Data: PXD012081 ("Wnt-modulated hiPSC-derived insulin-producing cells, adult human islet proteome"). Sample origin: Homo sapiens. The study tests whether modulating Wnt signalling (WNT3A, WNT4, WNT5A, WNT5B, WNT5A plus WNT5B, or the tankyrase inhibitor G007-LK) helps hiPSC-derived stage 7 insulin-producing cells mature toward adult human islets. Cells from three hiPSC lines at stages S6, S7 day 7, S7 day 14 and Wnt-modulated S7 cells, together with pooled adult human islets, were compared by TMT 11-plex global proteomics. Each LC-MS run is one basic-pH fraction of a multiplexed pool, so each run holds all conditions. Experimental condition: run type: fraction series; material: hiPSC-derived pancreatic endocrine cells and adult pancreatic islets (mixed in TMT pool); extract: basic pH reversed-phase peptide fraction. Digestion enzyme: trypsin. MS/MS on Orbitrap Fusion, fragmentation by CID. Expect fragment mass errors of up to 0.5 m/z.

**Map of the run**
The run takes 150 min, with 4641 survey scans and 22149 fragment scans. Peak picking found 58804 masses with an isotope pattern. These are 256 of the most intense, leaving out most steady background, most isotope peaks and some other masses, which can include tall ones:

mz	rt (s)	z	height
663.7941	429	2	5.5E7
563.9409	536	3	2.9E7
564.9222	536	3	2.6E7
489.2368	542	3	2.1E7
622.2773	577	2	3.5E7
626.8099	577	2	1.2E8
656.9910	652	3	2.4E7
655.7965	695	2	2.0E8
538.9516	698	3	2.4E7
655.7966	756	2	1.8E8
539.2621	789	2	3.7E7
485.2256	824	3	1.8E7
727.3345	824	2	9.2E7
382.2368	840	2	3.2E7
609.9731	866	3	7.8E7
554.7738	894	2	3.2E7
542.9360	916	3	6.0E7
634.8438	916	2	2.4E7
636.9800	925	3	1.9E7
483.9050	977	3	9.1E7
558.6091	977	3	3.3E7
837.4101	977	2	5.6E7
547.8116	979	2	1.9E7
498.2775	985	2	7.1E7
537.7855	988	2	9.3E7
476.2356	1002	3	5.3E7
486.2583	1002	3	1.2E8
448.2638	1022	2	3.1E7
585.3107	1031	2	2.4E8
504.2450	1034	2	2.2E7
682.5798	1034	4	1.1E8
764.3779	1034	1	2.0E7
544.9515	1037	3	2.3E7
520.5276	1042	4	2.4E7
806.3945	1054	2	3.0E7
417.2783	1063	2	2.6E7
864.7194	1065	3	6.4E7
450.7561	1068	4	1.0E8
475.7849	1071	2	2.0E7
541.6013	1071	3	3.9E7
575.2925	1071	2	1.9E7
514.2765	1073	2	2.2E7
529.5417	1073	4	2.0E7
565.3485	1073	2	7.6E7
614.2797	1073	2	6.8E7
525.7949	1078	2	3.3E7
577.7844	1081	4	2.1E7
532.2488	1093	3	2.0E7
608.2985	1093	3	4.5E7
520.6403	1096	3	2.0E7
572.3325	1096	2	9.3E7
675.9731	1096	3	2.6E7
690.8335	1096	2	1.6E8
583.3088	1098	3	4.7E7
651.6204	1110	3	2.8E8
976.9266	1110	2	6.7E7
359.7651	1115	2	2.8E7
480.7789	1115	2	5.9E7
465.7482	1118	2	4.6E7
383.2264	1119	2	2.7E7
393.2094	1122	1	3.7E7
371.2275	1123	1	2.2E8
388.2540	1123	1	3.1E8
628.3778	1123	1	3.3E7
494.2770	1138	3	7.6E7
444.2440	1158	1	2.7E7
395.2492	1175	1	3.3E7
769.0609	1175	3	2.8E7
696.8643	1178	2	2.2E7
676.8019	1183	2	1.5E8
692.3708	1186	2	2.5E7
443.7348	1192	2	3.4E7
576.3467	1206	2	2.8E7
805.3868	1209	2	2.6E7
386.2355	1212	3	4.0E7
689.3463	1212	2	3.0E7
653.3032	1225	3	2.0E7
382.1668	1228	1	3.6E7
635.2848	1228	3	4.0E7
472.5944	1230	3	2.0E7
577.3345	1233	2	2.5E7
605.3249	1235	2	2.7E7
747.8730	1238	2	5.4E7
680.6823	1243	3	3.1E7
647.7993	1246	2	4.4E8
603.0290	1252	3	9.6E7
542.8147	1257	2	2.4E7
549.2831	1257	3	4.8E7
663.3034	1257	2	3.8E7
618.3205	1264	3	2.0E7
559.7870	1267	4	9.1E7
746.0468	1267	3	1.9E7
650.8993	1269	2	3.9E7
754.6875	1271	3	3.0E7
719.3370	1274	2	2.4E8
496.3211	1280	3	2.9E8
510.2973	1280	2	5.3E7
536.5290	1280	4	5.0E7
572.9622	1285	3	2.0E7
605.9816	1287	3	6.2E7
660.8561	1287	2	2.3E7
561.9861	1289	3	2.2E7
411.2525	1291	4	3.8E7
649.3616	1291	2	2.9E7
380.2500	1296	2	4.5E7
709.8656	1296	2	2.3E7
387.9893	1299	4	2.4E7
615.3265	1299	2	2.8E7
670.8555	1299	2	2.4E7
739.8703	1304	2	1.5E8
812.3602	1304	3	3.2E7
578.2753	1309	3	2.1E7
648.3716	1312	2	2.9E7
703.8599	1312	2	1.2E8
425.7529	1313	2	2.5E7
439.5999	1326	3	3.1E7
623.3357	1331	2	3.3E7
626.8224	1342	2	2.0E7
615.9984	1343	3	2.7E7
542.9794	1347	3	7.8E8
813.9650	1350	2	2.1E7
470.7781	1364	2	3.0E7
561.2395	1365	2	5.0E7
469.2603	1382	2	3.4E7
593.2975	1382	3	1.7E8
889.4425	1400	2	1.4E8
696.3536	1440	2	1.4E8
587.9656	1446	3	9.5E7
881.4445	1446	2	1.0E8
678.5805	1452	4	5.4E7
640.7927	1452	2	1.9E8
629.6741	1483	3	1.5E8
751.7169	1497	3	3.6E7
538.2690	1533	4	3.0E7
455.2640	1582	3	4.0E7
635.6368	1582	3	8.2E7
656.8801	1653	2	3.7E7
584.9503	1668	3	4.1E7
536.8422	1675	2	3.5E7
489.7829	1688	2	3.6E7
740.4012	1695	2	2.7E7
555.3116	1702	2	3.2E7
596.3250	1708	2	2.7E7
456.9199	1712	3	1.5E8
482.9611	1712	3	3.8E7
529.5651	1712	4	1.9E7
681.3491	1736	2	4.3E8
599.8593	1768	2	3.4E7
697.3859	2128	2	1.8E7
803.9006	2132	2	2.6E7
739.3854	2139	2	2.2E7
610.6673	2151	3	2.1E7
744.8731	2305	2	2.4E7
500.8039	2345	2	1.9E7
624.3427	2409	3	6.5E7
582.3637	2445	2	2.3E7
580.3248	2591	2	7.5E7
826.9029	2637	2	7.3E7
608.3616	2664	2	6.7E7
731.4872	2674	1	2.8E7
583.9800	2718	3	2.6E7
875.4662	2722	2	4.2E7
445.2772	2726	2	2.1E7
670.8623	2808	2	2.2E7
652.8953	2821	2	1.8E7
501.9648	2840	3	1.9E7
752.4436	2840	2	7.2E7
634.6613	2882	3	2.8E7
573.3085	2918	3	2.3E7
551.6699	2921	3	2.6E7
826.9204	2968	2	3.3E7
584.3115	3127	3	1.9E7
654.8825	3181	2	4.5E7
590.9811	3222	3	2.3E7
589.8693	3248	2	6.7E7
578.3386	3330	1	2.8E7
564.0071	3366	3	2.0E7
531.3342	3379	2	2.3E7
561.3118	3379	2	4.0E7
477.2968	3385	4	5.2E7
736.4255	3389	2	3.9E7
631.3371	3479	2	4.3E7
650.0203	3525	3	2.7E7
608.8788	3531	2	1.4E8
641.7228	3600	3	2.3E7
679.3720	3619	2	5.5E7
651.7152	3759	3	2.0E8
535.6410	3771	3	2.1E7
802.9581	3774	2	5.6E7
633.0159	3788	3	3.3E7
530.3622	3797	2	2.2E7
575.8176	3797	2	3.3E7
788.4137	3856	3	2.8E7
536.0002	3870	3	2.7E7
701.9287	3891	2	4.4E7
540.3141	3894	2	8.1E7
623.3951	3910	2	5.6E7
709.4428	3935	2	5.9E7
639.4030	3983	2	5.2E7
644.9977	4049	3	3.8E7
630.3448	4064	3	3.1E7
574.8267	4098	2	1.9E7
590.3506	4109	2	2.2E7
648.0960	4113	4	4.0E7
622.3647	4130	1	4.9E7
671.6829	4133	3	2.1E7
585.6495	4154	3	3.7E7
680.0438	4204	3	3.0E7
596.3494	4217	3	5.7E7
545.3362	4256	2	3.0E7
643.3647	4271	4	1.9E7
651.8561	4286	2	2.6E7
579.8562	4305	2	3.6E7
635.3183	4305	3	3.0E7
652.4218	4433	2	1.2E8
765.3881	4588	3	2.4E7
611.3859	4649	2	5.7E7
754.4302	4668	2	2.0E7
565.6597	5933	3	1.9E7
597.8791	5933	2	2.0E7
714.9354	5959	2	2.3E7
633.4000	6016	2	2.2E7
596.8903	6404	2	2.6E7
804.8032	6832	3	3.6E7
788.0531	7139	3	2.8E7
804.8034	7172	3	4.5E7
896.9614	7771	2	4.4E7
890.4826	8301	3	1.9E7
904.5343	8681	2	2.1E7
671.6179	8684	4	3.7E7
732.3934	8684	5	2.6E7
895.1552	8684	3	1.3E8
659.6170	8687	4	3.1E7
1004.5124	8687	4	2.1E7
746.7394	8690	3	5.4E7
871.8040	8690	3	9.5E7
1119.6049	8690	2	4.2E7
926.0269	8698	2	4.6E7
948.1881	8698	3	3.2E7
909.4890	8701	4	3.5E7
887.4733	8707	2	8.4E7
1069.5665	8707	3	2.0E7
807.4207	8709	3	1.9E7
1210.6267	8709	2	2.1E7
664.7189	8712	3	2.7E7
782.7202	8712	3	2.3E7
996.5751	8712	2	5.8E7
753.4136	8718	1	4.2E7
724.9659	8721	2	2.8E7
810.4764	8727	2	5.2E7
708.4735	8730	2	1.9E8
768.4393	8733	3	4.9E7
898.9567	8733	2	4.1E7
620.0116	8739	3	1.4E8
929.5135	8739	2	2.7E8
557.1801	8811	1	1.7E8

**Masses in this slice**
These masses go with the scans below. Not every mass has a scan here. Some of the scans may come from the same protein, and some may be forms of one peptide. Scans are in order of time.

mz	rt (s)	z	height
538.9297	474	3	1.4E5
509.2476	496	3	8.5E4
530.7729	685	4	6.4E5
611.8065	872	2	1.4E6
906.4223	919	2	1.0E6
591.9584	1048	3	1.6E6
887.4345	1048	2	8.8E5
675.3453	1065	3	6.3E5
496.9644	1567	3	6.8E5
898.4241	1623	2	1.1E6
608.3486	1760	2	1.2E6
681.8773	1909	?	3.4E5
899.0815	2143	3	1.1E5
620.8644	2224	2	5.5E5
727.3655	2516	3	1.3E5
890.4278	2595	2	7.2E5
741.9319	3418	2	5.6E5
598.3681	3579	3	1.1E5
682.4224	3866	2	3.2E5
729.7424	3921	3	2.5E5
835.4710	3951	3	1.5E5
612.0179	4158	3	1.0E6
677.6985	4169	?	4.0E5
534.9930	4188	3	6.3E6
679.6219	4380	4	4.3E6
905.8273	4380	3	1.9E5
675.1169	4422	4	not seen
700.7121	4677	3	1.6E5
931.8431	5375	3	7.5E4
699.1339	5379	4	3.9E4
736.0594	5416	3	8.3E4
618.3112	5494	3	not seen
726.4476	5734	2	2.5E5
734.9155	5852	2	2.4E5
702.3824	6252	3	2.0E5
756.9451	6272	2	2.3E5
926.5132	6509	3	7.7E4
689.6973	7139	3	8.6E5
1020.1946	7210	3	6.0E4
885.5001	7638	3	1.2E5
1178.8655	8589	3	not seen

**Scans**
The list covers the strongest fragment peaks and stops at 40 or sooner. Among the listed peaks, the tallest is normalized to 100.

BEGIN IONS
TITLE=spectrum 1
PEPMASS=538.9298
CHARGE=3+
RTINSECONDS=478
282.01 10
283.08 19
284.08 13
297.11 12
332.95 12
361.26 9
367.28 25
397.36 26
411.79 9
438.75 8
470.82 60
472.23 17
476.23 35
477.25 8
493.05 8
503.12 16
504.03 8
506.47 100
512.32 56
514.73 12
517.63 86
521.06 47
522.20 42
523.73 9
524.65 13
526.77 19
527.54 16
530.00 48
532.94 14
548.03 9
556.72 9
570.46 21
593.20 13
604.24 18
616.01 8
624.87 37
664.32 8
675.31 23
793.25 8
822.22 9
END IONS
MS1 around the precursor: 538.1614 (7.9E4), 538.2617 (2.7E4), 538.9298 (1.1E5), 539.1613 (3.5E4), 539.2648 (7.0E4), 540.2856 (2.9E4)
Fragment matches:
361.26 → y3 +SVR
476.23 → y4 +N(deam)
604.24 → y5 +Q
675.31 → y6 +A
822.22 → y7 +M(ox)
411.79 → y7²⁺
624.87 → y11²⁺
367.28 → b1 +(tmt)-H
593.20 → b3 +PE
297.11 → b3²⁺
664.32 → b4 +A
332.95 → b4²⁺
793.25 → b5 +E
397.36 → b5²⁺
470.82 → b6²⁺ +M(ox)
506.47 → b7²⁺ +A
570.46 → b8²⁺ +Q
616.01 → y11-H2O²⁺
532.94 → prec-H2O³⁺
477.25 → y4+i
Candidate peptides:
  (tmt)-HPEAEM(ox)AQN(deam)SVR: fairly high, 95%

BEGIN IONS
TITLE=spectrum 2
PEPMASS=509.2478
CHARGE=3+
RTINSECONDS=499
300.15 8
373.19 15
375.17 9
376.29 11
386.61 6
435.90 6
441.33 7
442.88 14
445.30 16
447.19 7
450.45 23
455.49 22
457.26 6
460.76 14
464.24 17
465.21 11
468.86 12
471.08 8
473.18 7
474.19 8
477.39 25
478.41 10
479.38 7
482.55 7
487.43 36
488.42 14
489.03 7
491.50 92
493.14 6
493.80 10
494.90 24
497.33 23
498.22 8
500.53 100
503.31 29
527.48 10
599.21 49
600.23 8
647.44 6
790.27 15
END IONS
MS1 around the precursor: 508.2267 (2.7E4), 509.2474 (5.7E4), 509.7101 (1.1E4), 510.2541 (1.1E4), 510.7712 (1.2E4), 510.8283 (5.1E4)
Fragment matches: none
Candidate peptides: unknown

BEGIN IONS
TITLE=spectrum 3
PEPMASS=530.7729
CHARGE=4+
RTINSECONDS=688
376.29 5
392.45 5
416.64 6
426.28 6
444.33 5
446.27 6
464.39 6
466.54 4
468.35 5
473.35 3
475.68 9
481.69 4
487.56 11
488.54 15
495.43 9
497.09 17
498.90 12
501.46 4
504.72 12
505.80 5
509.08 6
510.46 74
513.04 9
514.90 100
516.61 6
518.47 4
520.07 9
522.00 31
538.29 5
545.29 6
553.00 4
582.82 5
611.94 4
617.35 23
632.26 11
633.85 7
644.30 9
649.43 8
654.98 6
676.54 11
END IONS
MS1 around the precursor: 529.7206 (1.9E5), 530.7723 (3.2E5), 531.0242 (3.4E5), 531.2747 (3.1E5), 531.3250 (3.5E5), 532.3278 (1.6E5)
Fragment matches:
446.27 → y4
545.29 → y5 +V
632.26 → y6 +S
676.54 → b7²⁺
497.09 → b8³⁺ +H
Candidate peptides:
  (tmt)-TEEEK(tmt)M(ox)EHSVAAER: high, 99%

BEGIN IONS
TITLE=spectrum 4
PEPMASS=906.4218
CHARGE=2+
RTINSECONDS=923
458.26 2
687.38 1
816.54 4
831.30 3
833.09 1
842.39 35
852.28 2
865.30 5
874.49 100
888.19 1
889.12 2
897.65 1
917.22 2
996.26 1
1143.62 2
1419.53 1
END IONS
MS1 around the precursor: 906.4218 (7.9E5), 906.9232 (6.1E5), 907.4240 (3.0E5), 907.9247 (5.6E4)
Fragment matches:
458.26 → b2 +(tmt)-VE
687.38 → b4 +QT
816.54 → b5 +E
1143.62 → b8 +TPE
Candidate peptides:
  (tmt)-VEQTETPEM(ox)M(ox)EAR: fairly high, 90%

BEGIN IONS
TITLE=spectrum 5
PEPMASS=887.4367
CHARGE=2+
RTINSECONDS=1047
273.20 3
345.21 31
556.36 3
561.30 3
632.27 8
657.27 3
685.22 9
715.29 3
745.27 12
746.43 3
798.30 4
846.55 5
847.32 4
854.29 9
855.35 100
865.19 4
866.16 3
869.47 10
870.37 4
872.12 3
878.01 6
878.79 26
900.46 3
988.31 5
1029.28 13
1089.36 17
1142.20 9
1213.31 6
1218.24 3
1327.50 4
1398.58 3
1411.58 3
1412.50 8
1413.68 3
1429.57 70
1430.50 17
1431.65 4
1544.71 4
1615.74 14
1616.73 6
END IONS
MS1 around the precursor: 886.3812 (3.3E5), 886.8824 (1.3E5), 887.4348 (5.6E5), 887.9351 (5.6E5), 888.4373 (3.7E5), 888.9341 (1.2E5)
Fragment matches:
561.30 → y5
632.27 → y6 +A
745.27 → y7 +I
988.31 → y9 +NE
1089.36 → y10 +T
1429.57 → y13 +PNE
715.29 → y13²⁺
345.21 → b1 +(tmt)-D
556.36 → b3 +PN
685.22 → b4 +E
900.46 → b6 +TN
1029.28 → b7 +E
1327.50 → b10 +IAN
1398.58 → b11 +A
1411.58 → y13-H2O
1412.50 → y13-NH3
657.27 → a4
746.43 → y7+i
1413.68 → y13-NH3+i
1430.50 → y13+i
Candidate peptides:
  (tmt)-DPNETNEIANANSR: high, 99%

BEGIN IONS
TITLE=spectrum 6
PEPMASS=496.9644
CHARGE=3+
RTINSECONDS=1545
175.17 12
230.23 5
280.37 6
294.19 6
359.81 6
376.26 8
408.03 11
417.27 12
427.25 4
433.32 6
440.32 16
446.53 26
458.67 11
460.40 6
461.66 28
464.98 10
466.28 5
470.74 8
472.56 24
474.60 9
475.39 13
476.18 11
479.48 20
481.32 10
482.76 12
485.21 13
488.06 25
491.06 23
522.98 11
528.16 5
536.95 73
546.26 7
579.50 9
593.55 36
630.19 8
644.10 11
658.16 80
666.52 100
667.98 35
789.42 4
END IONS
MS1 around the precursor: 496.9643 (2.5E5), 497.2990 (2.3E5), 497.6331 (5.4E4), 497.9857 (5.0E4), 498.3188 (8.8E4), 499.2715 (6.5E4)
Fragment matches:
175.17 → y1 +R
417.27 → y3 +IE
546.26 → y4 +E
789.42 → y6 +NE
294.19 → b1²⁺ +(tmt)-K(tmt)
408.03 → b3²⁺ +LN
472.56 → b4²⁺ +E
536.95 → b5²⁺ +E
593.55 → b6²⁺ +I
658.16 → b7²⁺ +E
491.06 → prec-H2O³⁺
Candidate peptides:
  (tmt)-K(tmt)LNEEIER: fairly high, 95%

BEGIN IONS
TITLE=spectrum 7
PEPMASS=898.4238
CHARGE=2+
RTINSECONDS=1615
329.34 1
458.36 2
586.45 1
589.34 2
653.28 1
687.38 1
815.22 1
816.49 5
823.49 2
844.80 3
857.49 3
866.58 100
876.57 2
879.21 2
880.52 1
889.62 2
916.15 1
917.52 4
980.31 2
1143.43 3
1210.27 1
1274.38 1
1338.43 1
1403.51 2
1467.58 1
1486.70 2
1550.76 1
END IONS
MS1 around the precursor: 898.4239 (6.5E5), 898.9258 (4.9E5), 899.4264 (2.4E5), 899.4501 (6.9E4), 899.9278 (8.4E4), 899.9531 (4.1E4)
Compared with scan 4, the neutral mass is about 16.00 Da lighter. The peaks in common include scan 4's b2, b4, b5 and b8.
Fragment matches:
653.28 → y5
458.36 → b2 +(tmt)-VE
687.38 → b4 +QT
816.49 → b5 +E
917.52 → b6 +T
1143.43 → b8 +PE
Candidate peptides:
  (tmt)-VEQTETPEMM(ox)EAR: medium, 75%
  (tmt)-VEQTETPEM(ox)MEAR: very low, 25%

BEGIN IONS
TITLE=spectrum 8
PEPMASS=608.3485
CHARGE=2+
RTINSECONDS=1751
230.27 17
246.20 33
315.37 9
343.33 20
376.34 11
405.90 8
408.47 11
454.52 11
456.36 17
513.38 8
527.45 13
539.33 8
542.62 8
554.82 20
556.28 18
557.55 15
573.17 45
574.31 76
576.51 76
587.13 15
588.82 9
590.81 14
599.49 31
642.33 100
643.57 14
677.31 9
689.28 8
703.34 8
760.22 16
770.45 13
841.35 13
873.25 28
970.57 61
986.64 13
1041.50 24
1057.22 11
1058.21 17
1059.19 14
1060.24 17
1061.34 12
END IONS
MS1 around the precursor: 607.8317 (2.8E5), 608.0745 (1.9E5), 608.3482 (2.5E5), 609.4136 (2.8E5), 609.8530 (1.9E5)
Fragment matches:
246.20 → y2 +AR
574.31 → y5 +QAE
689.28 → y6 +D
760.22 → y7 +A
873.25 → y8 +L
343.33 → b1 +(tmt)-L
456.36 → b2 +L
527.45 → b3 +A
642.33 → b4 +D
770.45 → b5 +Q
841.35 → b6 +A
970.57 → b7 +E
1041.50 → b8 +A
556.28 → y5-H2O
315.37 → a1
599.49 → prec-H2O²⁺
Candidate peptides:
  (tmt)-LLADQAEAR: high, 99%

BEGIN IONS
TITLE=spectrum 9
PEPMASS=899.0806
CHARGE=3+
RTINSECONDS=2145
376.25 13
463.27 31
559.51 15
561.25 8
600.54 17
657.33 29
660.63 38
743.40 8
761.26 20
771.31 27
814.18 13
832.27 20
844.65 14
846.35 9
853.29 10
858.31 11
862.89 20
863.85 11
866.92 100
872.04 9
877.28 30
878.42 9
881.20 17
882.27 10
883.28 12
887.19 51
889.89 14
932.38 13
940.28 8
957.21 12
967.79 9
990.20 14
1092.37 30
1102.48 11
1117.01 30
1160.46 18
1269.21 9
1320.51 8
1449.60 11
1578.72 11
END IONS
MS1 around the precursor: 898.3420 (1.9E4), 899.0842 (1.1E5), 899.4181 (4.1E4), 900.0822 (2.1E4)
Fragment matches:
376.25 → y1 +K(tmt)
463.27 → y2 +S
600.54 → y3 +H
657.33 → y4 +G
771.31 → y5 +N
559.51 → y7²⁺ +C(cam)W
853.29 → y12²⁺
932.38 → y14²⁺ +GT
967.79 → y15²⁺ +A
561.25 → b3 +(tmt)-DES
761.26 → b5 +VT
832.27 → b6 +A
990.20 → b8 +GT
1320.51 → b11 +SNE
660.63 → b11²⁺
1449.60 → b12 +E
1578.72 → b13 +E
1117.01 → b18²⁺
1160.46 → b19²⁺ +S
1102.48 → y18-H2O²⁺
743.40 → b5-H2O
Candidate peptides:
  (tmt)-DESVTAGTSNEEEC(cam)WNGHSK(tmt): high, 99%

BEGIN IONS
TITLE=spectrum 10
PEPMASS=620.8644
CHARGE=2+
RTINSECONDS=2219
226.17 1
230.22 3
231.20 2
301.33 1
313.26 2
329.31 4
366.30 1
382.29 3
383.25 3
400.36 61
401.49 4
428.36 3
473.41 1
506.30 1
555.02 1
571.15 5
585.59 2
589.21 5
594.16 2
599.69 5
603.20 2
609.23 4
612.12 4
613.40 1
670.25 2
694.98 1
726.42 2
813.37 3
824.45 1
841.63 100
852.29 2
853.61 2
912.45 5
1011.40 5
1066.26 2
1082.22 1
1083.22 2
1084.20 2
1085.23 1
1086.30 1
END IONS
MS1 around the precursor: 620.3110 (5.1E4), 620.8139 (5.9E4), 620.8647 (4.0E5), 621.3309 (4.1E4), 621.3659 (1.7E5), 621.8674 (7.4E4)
Fragment matches:
813.37 → y7
912.45 → y8 +V
329.31 → b1 +(tmt)-V
428.36 → b2 +V
726.42 → b5 +GQL
841.63 → b6 +D
382.29 → y3-H2O
383.25 → y3-NH3
400.36 → y3 or a2
612.12 → prec-H2O²⁺
Candidate peptides:
  (tmt)-VVGQLDPQR: high, 99%

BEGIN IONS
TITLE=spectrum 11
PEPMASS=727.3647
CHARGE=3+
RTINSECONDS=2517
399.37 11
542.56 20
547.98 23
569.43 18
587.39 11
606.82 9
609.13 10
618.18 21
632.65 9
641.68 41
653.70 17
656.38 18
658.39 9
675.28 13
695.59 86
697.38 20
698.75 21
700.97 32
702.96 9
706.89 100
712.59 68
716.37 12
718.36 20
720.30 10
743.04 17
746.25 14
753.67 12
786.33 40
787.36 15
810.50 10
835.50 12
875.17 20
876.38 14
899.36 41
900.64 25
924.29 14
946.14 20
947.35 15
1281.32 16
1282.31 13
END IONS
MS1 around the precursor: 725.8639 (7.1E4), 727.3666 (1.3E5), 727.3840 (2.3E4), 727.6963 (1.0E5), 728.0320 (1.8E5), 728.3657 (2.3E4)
Fragment matches:
618.18 → y5
675.28 → y6 +G
746.25 → y7 +A
875.17 → y8 +E
946.14 → y9 +A
542.56 → y10²⁺ +H
1281.32 → y12 +PT
641.68 → y12²⁺
658.39 → b4
786.33 → b5 +Q
899.36 → b6 +I
653.70 → b10²⁺
718.36 → b11²⁺ +E
787.36 → b5+i
1282.31 → y12+i
Candidate peptides:
  (tmt)-EDIAQIPTHAEAGEQEGR: high, 99%

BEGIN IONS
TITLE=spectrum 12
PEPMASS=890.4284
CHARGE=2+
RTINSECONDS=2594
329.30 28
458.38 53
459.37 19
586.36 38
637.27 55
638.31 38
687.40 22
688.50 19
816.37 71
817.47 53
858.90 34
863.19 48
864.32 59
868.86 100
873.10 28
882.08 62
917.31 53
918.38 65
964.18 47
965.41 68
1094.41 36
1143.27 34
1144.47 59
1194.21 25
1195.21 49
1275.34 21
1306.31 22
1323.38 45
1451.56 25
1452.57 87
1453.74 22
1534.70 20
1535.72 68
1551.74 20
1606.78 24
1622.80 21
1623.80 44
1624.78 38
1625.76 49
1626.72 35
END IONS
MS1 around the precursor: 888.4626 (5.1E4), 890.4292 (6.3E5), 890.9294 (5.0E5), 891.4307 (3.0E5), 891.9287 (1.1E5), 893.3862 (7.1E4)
Relative to scan 4, the neutral mass is about 31.99 Da lighter. Recurring here: that scan's b2, b4, b5 and b8.
Fragment matches:
637.27 → y5
863.19 → y7 +PE
964.18 → y8 +T
1194.21 → y10 +TE
1451.56 → y12 +EQ
329.30 → b1 +(tmt)-V
458.38 → b2 +E
586.36 → b3 +Q
687.40 → b4 +T
816.37 → b5 +E
917.31 → b6 +T
1143.27 → b8 +PE
1534.70 → b11 +MME
459.37 → b2+i
Candidate peptides:
  (tmt)-VEQTETPEMMEAR: high, 99%

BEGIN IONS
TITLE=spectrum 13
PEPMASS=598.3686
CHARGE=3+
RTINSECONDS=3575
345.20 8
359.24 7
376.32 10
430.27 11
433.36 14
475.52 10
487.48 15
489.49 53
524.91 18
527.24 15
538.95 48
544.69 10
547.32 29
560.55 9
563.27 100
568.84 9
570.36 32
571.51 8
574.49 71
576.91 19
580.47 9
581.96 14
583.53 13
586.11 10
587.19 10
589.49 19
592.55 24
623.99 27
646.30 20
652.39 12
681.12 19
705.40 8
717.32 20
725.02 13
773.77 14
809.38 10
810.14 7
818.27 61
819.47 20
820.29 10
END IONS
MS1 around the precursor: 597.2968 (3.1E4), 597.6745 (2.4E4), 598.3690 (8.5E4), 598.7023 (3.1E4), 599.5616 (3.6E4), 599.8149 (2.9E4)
Fragment matches:
376.32 → y1 +K(tmt)
433.36 → y2 +G
547.32 → y3 +N
646.30 → y4 +V
717.32 → y5 +A
725.02 → y9²⁺
345.20 → b1 +(tmt)-D
489.49 → b4²⁺ +K(tmt)FQ
538.95 → b5²⁺ +V
574.49 → b6²⁺ +A
623.99 → b7²⁺ +V
681.12 → b8²⁺ +N
592.55 → prec-H2O³⁺
Candidate peptides:
  (tmt)-DK(tmt)FQVAVNGK(tmt): high, 99%

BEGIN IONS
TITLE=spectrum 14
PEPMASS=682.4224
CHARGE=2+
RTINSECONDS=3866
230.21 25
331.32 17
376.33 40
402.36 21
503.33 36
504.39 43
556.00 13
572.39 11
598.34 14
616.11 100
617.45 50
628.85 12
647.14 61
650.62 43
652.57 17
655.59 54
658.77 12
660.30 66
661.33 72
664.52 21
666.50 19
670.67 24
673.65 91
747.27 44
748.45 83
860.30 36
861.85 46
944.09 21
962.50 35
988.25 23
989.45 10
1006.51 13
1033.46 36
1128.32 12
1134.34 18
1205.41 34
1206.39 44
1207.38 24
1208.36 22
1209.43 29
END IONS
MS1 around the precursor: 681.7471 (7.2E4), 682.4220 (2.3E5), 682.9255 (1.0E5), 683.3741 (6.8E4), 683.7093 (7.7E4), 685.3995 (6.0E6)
Fragment matches:
376.33 → y1 +K(tmt)
504.39 → y2 +Q
617.45 → y3 +I
748.45 → y4 +M
962.50 → y6 +TI
1033.46 → y7 +A
331.32 → b1 +(tmt)-T
402.36 → b2 +A
503.33 → b3 +T
616.11 → b4 +I
747.27 → b5 +M
860.30 → b6 +I
598.34 → b4-H2O
673.65 → prec-H2O²⁺
Candidate peptides:
  (tmt)-TATIMIQK(tmt): high, 99%

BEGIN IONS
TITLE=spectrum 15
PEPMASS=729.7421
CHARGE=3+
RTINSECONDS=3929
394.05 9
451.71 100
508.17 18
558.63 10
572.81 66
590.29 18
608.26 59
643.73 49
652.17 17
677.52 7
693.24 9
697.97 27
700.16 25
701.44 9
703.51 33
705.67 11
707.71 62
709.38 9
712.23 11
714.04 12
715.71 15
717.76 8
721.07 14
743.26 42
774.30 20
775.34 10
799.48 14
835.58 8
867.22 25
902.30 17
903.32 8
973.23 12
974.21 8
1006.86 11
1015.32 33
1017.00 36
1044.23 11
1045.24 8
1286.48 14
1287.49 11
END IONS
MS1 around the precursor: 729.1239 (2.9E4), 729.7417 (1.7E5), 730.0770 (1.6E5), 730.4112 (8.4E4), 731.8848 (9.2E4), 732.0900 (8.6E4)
Fragment matches:
590.29 → y5
703.51 → y6 +L
774.30 → y7 +A
902.30 → y8 +Q
451.71 → y8²⁺
973.23 → y9 +A
1044.23 → y10 +A
1286.48 → y12 +LE
701.44 → y13²⁺ +D
394.05 → b3²⁺ +(tmt)-K(tmt)AQ
508.17 → b5²⁺ +DL
572.81 → b6²⁺ +E
608.26 → b7²⁺ +A
707.71 → b9²⁺ +AQ
743.26 → b10²⁺ +A
799.48 → b11²⁺ +L
1006.86 → b15²⁺
643.73 → y12²⁺ or b8²⁺
775.34 → y7+i
903.32 → y8+i
974.21 → y9+i
1045.24 → y10+i
1287.49 → y12+i
Candidate peptides:
  (tmt)-K(tmt)AQDLEAAQALAQSER: high, 99%

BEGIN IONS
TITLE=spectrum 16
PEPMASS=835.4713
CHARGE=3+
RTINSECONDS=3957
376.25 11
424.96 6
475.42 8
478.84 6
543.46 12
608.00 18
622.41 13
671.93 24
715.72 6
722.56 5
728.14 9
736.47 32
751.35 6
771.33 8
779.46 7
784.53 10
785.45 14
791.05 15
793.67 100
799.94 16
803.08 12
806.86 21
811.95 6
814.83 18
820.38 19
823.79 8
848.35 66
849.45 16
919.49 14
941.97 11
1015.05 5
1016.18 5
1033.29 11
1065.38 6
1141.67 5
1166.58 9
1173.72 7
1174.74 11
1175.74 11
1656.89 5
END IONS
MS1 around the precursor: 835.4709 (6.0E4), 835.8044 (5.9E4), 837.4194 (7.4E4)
Fragment matches:
376.25 → y1 +K(tmt)
475.42 → y2 +V
622.41 → y3 +F
751.35 → y4 +E
848.35 → y5 +P
424.96 → y5²⁺
919.49 → y6 +A
478.84 → b4²⁺
543.46 → b5²⁺ +E
608.00 → b6²⁺ +E
671.93 → b7²⁺ +Q
736.47 → b8²⁺ +E
793.67 → b9²⁺ +N
1656.89 → b10 +A
941.97 → b12²⁺ +PE
784.53 → b9-H2O²⁺
820.38 → b10-NH3²⁺ or b10-H2O²⁺
849.45 → y5+i
Candidate peptides:
  (tmt)-QK(tmt)LQEEQENAPEFVK(tmt): high, 99%

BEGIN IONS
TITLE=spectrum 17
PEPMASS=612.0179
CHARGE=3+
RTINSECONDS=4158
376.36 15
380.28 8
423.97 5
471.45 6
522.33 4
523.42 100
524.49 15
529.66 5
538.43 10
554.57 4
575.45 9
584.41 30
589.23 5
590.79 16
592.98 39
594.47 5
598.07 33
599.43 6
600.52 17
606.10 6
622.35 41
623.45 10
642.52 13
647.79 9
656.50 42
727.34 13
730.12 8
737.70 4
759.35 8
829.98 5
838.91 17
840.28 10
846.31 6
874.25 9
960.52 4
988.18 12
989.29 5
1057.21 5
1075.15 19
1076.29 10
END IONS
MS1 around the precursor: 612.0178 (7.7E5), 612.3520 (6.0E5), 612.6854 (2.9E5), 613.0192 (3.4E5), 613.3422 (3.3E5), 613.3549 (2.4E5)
Fragment matches:
376.36 → y1 +K(tmt)
523.42 → y2 +F
622.35 → y3 +V
759.35 → y4 +H
380.28 → y4²⁺
846.31 → y5 +S
423.97 → y5²⁺
960.52 → y6 +N
554.57 → y7²⁺ +F
599.43 → b3 +(tmt)-LQQ
727.34 → b4 +Q
874.25 → b5 +F
538.43 → b7²⁺ +NS
656.50 → b9²⁺ +HV
730.12 → b10²⁺ +F
647.79 → b9-NH3²⁺ or b9-H2O²⁺
606.10 → prec-H2O³⁺
524.49 → y2+i
623.45 → y3+i
Candidate peptides:
  (tmt)-LQQQFNSHVFK(tmt): high, 99%

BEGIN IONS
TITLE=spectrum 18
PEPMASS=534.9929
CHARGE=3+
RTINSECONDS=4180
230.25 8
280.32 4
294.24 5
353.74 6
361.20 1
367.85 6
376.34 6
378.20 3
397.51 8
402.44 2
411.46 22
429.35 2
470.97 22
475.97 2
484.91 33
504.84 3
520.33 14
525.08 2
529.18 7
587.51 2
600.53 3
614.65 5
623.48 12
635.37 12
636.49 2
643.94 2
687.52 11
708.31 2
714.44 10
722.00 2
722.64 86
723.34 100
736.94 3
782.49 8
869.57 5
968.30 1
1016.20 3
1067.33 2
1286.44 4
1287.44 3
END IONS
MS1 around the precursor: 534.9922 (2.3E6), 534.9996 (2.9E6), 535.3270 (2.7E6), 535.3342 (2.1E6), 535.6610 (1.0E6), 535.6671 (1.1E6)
Fragment matches:
376.34 → y1 +K(tmt)
635.37 → y3 +VC(cam)
782.49 → y4 +F
869.57 → y5 +S
587.51 → b1 +(tmt)-K(tmt)
294.24 → b1²⁺
367.85 → b2²⁺ +F
411.46 → b3²⁺ +S
484.91 → b4²⁺ +F
614.65 → b6²⁺ +VC(cam)
475.97 → b4-H2O²⁺
529.18 → prec-H2O³⁺
636.49 → y3+i
Candidate peptides:
  (tmt)-K(tmt)FSFVC(cam)K(tmt): high, 99%

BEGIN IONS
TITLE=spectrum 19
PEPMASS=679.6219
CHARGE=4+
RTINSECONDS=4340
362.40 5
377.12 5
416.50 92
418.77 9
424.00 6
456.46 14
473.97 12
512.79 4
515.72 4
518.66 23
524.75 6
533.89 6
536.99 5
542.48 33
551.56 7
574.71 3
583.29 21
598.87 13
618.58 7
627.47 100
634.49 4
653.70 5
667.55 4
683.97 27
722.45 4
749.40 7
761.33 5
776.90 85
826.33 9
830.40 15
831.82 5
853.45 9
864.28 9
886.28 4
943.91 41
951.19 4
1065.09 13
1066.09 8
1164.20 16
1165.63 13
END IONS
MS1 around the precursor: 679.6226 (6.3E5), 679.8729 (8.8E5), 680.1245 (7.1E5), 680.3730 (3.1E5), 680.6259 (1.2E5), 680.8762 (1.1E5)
Fragment matches:
830.40 → y3 +PK(tmt)K(tmt)
776.90 → y9²⁺
826.33 → y10²⁺ +V
864.28 → b6
951.19 → b7 +S
1065.09 → b8 +N
1164.20 → b9 +V
943.91 → b15²⁺
1066.09 → b8+i
Candidate peptides:
  (tmt)-ESSTDDSNVWIGLHDPK(tmt)K(tmt): high, 99%

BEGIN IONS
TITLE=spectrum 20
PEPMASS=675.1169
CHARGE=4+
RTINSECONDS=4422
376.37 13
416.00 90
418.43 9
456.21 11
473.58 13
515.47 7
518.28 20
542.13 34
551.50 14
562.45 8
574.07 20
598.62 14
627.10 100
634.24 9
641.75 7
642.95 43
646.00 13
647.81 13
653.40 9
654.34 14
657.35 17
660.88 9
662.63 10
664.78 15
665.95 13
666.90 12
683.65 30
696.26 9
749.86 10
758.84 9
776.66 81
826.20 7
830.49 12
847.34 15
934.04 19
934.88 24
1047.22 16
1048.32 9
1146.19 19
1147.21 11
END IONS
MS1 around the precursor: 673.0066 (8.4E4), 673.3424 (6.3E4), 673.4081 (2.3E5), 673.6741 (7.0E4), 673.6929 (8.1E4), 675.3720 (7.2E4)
Fragment matches:
376.37 → y1 +K(tmt)
830.49 → y3 +PK(tmt)
416.00 → y3²⁺
542.13 → y5²⁺ +HD
627.10 → y7²⁺ +GL
683.65 → y8²⁺ +I
776.66 → y9²⁺ +W
826.20 → y10²⁺ +V
634.24 → b4
1047.22 → b8
1146.19 → b9 +V
574.07 → b9²⁺
934.88 → b15²⁺
1048.32 → b8+i
1147.21 → b9+i
Candidate peptides:
  (tmt)-ESSTD(-h2o)DSNVWIGLHDPK(tmt)K(tmt): very low, 25%
  (tmt)-ESSTDD(-h2o)SNVWIGLHDPK(tmt)K(tmt): very low, 25%
  (tmt)-ESSTDDS(-h2o)NVWIGLHDPK(tmt)K(tmt): very low, 20%

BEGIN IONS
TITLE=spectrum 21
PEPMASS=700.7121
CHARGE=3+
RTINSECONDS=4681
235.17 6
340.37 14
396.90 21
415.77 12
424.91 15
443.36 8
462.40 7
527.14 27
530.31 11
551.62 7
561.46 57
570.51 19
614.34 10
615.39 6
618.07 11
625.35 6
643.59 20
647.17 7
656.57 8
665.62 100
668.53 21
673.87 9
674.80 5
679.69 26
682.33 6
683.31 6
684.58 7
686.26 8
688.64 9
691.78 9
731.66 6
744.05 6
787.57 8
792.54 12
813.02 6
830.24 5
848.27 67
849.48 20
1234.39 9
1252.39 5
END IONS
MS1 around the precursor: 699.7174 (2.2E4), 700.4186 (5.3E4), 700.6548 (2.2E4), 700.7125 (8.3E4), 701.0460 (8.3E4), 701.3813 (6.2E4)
Fragment matches:
614.34 → y6
848.27 → y8 +PH
424.91 → y8²⁺
340.37 → b4²⁺
792.54 → b5 +L
396.90 → b5²⁺
570.51 → b8²⁺ +MES
744.05 → b11²⁺ +IPH
787.57 → b12²⁺ +S
415.77 → y8-H2O²⁺
561.46 → b8-H2O²⁺
618.07 → b9-H2O²⁺
527.14 → y5 or b7²⁺
Candidate peptides:
  (tmt)-HLAQLMESIPHSPGPTR: high, 99%

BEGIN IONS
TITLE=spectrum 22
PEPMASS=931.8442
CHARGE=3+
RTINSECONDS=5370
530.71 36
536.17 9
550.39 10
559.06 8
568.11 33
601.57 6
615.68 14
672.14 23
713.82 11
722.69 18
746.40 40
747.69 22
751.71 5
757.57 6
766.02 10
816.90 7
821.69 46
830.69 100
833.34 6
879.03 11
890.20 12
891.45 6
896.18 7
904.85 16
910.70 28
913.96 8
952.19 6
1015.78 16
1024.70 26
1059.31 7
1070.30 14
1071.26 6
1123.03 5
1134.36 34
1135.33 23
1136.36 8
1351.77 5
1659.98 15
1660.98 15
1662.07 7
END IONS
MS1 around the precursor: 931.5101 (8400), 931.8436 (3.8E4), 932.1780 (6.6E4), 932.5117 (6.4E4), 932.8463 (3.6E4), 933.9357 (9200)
Fragment matches:
550.39 → y3 +SSK(tmt)
746.40 → y5 +PV
833.34 → y6 +S
890.20 → y7 +G
1134.36 → y9 +PM(ox)
568.11 → y9²⁺
530.71 → b5²⁺
559.06 → b6²⁺ +G
615.68 → b7²⁺ +L
672.14 → b8²⁺ +L
722.69 → b9²⁺ +T
766.02 → b10²⁺ +S
1659.98 → b11 +E
830.69 → b11²⁺
879.03 → b12²⁺ +P
1024.70 → b15²⁺ +M(ox)GS
1123.03 → b17²⁺ +PV
821.69 → b11-H2O²⁺
1015.78 → b15-H2O²⁺
1135.33 → y9+i
1660.98 → b11+i
Candidate peptides:
  (tmt)-EK(tmt)EVDGLLTSEPM(ox)GSPVSSK(tmt): high, 99%

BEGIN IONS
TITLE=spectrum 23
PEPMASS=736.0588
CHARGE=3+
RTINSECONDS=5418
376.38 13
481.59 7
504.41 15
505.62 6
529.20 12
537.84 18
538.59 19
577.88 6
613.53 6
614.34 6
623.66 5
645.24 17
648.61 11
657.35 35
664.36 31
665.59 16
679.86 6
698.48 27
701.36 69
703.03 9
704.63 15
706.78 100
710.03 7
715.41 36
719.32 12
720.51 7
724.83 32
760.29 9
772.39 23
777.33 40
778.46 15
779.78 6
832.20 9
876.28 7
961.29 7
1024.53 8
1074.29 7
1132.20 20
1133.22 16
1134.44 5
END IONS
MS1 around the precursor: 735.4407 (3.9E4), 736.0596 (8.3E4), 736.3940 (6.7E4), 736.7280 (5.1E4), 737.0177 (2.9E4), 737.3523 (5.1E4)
Fragment matches:
376.38 → y1 +K(tmt)
504.41 → y2 +Q
664.36 → y3 +C(cam)
777.33 → y4 +L
537.84 → y7²⁺ +PTV
623.66 → y9²⁺ +GN
719.32 → b4
832.20 → b5 +L
961.29 → b6 +E
715.41 → b11²⁺
772.39 → b12²⁺ +L
760.29 → y4-NH3
614.34 → y9-H2O²⁺
701.36 → b4-H2O
720.51 → b4+i
778.46 → y4+i
Candidate peptides:
  (tmt)-C(cam)TEVLEGNPTVLC(cam)QK(tmt): high, 99%

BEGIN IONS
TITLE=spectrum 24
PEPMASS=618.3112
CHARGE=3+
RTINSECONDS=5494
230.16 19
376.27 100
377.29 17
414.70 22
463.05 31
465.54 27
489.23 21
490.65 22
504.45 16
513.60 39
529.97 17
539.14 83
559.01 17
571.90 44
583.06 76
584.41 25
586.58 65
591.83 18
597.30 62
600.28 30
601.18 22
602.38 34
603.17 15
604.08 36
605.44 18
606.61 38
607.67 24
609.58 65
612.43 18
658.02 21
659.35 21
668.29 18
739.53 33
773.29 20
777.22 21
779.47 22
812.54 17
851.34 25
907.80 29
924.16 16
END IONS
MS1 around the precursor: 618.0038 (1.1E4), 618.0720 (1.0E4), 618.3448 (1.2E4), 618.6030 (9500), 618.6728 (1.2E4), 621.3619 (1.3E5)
Fragment matches:
376.27 → y1 +K(tmt)
539.14 → y2 +Y
668.29 → y3 +E
414.70 → y4²⁺ +C(cam)
465.54 → y5²⁺ +T
609.58 → y8²⁺ +AAF
777.22 → b5
924.16 → b6 +F
463.05 → b6²⁺
513.60 → b7²⁺ +T
658.02 → b9²⁺ +C(cam)E
739.53 → b10²⁺ +Y
584.41 → b8-H2O²⁺
612.43 → prec-H2O³⁺
377.29 → y1+i
Candidate peptides:
  (tmt)-FEEAAFTC(cam)EYK(tmt): high, 99%

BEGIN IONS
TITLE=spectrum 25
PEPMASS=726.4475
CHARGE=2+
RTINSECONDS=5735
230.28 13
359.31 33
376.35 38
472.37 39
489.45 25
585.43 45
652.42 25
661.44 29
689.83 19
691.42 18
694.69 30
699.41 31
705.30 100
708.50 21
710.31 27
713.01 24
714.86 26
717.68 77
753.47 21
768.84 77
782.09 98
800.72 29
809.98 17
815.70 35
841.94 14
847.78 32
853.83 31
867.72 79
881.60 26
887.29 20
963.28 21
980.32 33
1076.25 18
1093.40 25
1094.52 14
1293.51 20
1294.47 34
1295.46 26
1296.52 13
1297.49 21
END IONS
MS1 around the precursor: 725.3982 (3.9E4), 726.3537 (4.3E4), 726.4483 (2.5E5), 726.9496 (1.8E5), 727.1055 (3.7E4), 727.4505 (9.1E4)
Fragment matches:
376.35 → y1 +K(tmt)
489.45 → y2 +L
652.42 → y3 +Y
753.47 → y4 +T
867.72 → y5 +N
980.32 → y6 +I
359.31 → b1 +(tmt)-E
472.37 → b2 +L
585.43 → b3 +I
699.41 → b4 +N
800.72 → b5 +T
717.68 → prec-H2O²⁺
Candidate peptides:
  (tmt)-ELINTYLK(tmt): high, 99%

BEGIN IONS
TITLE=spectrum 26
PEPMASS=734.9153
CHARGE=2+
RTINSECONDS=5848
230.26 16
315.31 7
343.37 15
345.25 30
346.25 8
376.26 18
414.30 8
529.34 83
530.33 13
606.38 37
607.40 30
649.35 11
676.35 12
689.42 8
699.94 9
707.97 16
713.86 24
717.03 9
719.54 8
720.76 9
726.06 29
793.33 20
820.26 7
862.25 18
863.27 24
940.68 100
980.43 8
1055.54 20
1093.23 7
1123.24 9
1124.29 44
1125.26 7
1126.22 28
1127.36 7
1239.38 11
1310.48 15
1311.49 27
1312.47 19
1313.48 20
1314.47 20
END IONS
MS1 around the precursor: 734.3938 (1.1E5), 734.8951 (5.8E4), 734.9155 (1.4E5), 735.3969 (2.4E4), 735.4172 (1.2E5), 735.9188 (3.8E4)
Fragment matches:
376.26 → y1 +K(tmt)
649.35 → y3 +C(cam)L
793.33 → y5 +GS
940.68 → y6 +F
1055.54 → y7 +D
343.37 → b1 +(tmt)-L
414.30 → b2 +A
529.34 → b3 +D
676.35 → b4 +F
820.26 → b6 +GS
980.43 → b7 +C(cam)
315.31 → a1
726.06 → prec-H2O²⁺
530.33 → b3+i
Candidate peptides:
  (tmt)-LADFGSC(cam)LK(tmt): high, 99%

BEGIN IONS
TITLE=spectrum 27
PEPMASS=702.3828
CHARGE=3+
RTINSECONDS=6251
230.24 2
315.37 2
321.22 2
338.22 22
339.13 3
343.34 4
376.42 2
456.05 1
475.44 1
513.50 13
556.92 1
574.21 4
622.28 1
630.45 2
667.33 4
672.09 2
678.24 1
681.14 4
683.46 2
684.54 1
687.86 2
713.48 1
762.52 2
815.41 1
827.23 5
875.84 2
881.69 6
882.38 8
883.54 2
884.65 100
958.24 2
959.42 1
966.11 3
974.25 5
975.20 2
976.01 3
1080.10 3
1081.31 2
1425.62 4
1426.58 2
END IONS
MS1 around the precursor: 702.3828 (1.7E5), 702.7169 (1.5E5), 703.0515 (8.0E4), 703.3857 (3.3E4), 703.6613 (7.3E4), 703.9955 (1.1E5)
Fragment matches:
338.22 → y2 +YR
882.38 → y12²⁺
343.34 → b1 +(tmt)-L
513.50 → b5²⁺
630.45 → b7²⁺ +SF
681.14 → b8²⁺ +T
827.23 → b10²⁺ +YE
884.65 → b11²⁺ +D
966.11 → b12²⁺ +Y
672.09 → b8-H2O²⁺
Candidate peptides:
  (tmt)-LPLK(tmt)DSFTYEDYR: high, 99%

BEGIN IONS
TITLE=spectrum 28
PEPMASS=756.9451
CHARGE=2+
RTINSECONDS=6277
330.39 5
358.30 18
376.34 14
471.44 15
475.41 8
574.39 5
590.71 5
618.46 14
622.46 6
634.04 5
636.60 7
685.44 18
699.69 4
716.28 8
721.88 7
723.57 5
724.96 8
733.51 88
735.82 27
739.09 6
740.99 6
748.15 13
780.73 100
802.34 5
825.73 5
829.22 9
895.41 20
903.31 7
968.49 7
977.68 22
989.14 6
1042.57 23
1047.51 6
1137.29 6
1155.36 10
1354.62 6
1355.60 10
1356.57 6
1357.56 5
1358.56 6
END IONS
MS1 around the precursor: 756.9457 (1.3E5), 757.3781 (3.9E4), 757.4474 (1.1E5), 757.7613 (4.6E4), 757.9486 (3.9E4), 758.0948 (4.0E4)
Fragment matches:
376.34 → y1 +K(tmt)
475.41 → y2 +V
358.30 → b1 +(tmt)-Q
636.60 → b3 +MF
471.44 → b2-H2O
618.46 → b3-H2O
330.39 → a1
748.15 → prec-H2O²⁺
Candidate peptides:
  (tmt)-QMFVM(ox)RVK(tmt): low, 60%

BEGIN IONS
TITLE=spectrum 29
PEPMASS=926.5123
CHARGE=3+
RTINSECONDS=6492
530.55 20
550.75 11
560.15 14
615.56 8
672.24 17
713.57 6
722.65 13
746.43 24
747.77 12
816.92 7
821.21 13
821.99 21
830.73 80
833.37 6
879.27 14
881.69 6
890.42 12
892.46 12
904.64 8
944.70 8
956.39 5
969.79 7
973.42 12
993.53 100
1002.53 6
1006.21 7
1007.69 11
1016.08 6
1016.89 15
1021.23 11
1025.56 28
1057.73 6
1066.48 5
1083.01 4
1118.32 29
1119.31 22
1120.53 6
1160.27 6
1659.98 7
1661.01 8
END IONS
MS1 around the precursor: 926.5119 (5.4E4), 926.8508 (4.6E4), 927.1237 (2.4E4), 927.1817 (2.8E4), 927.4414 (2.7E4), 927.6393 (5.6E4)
Relative to scan 22, the neutral mass is about 16.00 Da lighter. The peaks in common include that scan's b8²⁺, b9²⁺, b11, b11²⁺, b12²⁺, y5, y6 and y7. Shifted by that mass, divided by the ion's charge: that scan's b15²⁺ to 1016.89, y9 to 1118.32, y9²⁺ to 560.15.
Fragment matches:
746.43 → y5
833.37 → y6 +S
890.42 → y7 +G
1021.23 → y8 +M
1118.32 → y9 +P
560.15 → y9²⁺
530.55 → b5²⁺
672.24 → b8²⁺ +GLL
722.65 → b9²⁺ +T
1659.98 → b11 +SE
830.73 → b11²⁺
879.27 → b12²⁺ +P
973.42 → b14²⁺ +MG
1016.89 → b15²⁺ +S
1007.69 → b15-H2O²⁺
615.56 → b7²⁺ or y10-H2O²⁺
1119.31 → y9+i
1661.01 → b11+i
Candidate peptides:
  (tmt)-EK(tmt)EVDGLLTSEPMGSPVSSK(tmt): high, 99%

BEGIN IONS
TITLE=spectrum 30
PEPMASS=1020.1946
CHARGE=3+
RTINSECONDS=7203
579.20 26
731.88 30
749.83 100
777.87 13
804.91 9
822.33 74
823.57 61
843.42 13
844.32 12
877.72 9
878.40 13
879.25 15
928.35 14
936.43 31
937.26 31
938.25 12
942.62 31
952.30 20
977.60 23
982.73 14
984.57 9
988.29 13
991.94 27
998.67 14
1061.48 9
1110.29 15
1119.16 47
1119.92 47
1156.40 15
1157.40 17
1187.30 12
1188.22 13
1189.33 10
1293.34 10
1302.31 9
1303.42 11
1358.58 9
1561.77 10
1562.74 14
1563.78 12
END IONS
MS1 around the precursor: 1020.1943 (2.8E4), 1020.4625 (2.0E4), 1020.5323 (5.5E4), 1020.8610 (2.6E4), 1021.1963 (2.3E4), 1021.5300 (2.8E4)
Fragment matches:
822.33 → y5
937.26 → y6 +D
1187.30 → y8 +YS
1302.31 → y9 +D
1561.77 → y12 +GMA
952.30 → y15²⁺ +PED
1156.40 → b6
579.20 → b6²⁺
749.83 → b9²⁺ +PED
777.87 → b10²⁺ +G
843.42 → b11²⁺ +M
879.25 → b12²⁺ +A
936.43 → b13²⁺ +D
1061.48 → b15²⁺ +YS
1119.16 → b16²⁺ +D
1110.29 → b16-NH3²⁺ or b16-H2O²⁺
938.25 → y6+i
Candidate peptides:
  (tmt)-DK(tmt)LNINPEDGMADYSDPSYVK(tmt): fairly high, 90%

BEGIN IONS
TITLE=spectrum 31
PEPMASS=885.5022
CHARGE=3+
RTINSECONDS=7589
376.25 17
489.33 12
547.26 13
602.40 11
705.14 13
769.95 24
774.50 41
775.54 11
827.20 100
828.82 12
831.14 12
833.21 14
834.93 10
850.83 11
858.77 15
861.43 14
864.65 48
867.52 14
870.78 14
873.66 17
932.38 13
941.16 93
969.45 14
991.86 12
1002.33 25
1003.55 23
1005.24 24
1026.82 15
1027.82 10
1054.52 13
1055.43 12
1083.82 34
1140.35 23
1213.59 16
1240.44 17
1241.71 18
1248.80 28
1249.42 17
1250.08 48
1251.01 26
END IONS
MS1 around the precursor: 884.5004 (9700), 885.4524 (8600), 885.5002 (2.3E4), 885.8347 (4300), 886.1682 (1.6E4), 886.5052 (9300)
Fragment matches:
376.25 → y1 +K(tmt)
489.33 → y2 +L
602.40 → y3 +L
774.50 → y5 +TA
969.45 → y13²⁺
1005.24 → y14²⁺ +A
1054.52 → y15²⁺ +V
547.26 → b3 +(tmt)-STE
705.14 → b9²⁺
827.20 → b11²⁺ +ED
941.16 → b13²⁺ +ID
991.86 → b14²⁺ +T
1026.82 → b15²⁺ +A
1083.82 → b16²⁺ +L
1140.35 → b17²⁺ +L
775.54 → y5+i
Candidate peptides:
  (tmt)-STEVANGYK(tmt)EDIDTALLK(tmt): high, 99%

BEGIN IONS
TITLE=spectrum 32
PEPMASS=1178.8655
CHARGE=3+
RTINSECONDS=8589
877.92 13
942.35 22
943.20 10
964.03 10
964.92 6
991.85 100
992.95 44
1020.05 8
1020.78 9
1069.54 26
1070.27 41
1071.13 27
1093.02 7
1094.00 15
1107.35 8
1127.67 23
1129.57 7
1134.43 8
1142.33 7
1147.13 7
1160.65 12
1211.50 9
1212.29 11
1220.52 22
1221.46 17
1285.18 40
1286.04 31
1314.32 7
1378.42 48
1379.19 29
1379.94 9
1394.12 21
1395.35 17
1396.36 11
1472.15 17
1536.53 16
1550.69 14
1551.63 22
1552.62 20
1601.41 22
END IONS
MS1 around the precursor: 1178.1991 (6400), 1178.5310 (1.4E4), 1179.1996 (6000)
Fragment matches: none
Candidate peptides: none found

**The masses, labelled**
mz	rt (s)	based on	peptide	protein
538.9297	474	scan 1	(tmt)-HPEAEM(ox)AQN(deam)SVR	JUP
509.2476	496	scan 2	unlabelled	-
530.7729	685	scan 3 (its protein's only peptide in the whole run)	(tmt)-TEEEK(tmt)M(ox)EHSVAAER	ACOT11 (rests on one peptide)
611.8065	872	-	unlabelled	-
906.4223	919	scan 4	(tmt)-VEQTETPEM(ox)M(ox)EAR	MSH6
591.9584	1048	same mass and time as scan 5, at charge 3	(tmt)-DPNETNEIANANSR	RPL19
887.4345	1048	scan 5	(tmt)-DPNETNEIANANSR	RPL19
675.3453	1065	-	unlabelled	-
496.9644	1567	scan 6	(tmt)-K(tmt)LNEEIER	CDC42BPB
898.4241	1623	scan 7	(tmt)-VEQTETPEMM(ox)EAR (site uncertain)	MSH6
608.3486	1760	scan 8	(tmt)-LLADQAEAR	RPL19
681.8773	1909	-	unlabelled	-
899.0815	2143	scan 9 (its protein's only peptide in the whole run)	(tmt)-DESVTAGTSNEEEC(cam)WNGHSK(tmt)	GPC6 (rests on one peptide)
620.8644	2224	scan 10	(tmt)-VVGQLDPQR	QPCTL
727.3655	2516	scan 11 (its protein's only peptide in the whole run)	(tmt)-EDIAQIPTHAEAGEQEGR	ZKSCAN4 (rests on one peptide)
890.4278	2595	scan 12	(tmt)-VEQTETPEMMEAR	MSH6
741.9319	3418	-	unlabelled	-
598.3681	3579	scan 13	(tmt)-DK(tmt)FQVAVNGK(tmt)	LGALS8
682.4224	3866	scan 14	(tmt)-TATIMIQK(tmt)	MYO5B
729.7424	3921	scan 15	(tmt)-K(tmt)AQDLEAAQALAQSER	MYO5B
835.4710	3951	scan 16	(tmt)-QK(tmt)LQEEQENAPEFVK(tmt)	FAM107B
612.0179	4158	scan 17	(tmt)-LQQQFNSHVFK(tmt)	MYO5B
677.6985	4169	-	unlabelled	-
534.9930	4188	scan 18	(tmt)-K(tmt)FSFVC(cam)K(tmt)	REG1B (or a close relative)
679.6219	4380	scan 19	(tmt)-ESSTDDSNVWIGLHDPK(tmt)K(tmt)	REG1B
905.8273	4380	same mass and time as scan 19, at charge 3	(tmt)-ESSTDDSNVWIGLHDPK(tmt)K(tmt)	REG1B
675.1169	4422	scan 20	(tmt)-ESSTD(-h2o)DSNVWIGLHDPK(tmt)K(tmt) (only a guess)	REG1B, if the peptide is right
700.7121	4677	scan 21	(tmt)-HLAQLMESIPHSPGPTR	QPCTL
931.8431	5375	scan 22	(tmt)-EK(tmt)EVDGLLTSEPM(ox)GSPVSSK(tmt)	ATXN2L
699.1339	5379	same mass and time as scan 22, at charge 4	(tmt)-EK(tmt)EVDGLLTSEPM(ox)GSPVSSK(tmt)	ATXN2L
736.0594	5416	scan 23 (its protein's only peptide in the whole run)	(tmt)-C(cam)TEVLEGNPTVLC(cam)QK(tmt)	ZBTB43 (rests on one peptide)
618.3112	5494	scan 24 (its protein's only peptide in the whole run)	(tmt)-FEEAAFTC(cam)EYK(tmt)	LIG1 (rests on one peptide)
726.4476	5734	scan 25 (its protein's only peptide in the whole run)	(tmt)-ELINTYLK(tmt)	NMT2 (rests on one peptide)
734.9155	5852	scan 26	(tmt)-LADFGSC(cam)LK(tmt)	CDC42BPB (or a close relative)
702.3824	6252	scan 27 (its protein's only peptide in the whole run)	(tmt)-LPLK(tmt)DSFTYEDYR	SETD3 (rests on one peptide)
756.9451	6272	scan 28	(tmt)-QMFVM(ox)RVK(tmt) (uncertain)	SEPTIN11, if the peptide is right
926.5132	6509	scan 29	(tmt)-EK(tmt)EVDGLLTSEPMGSPVSSK(tmt)	ATXN2L
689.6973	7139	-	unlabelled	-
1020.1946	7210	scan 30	(tmt)-DK(tmt)LNINPEDGMADYSDPSYVK(tmt)	CDC5L
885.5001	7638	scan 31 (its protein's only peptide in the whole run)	(tmt)-STEVANGYK(tmt)EDIDTALLK(tmt)	TGFBRAP1 (rests on one peptide)
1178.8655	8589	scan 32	unlabelled	-

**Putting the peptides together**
- Scans 5 and 8: 2 peptides of Large ribosomal subunit protein eL19 (RPL19, P84098). These scans cover residues 25-38 and 154-162 of its 196 residues.
- Scans 6 and 26: 2 peptides of Serine/threonine-protein kinase MRCK beta (CDC42BPB, Q9Y5S2). These scans cover residues 216-224 and 489-496 of its 1711 residues. 1 of the peptides could also come from a close relative.
- Scans 10 and 21: 2 peptides of Glutaminyl-peptide cyclotransferase-like protein (QPCTL, Q9NXS2). These scans cover residues 84-92 and 242-258 of its 382 residues.
- Scans 14, 15 and 17: 3 peptides of Unconventional myosin-Vb (MYO5B, Q9ULV0). These scans cover residues 462-472, 766-773 and 1433-1448 of its 1848 residues.
- Scans 18 and 19: 2 peptides of Lithostathine-1-beta (REG1B, P48304). These scans cover residues 90-107 and 157-163 of its 166 residues. 1 of the peptides could also come from a close relative. Scan 20 may belong here too.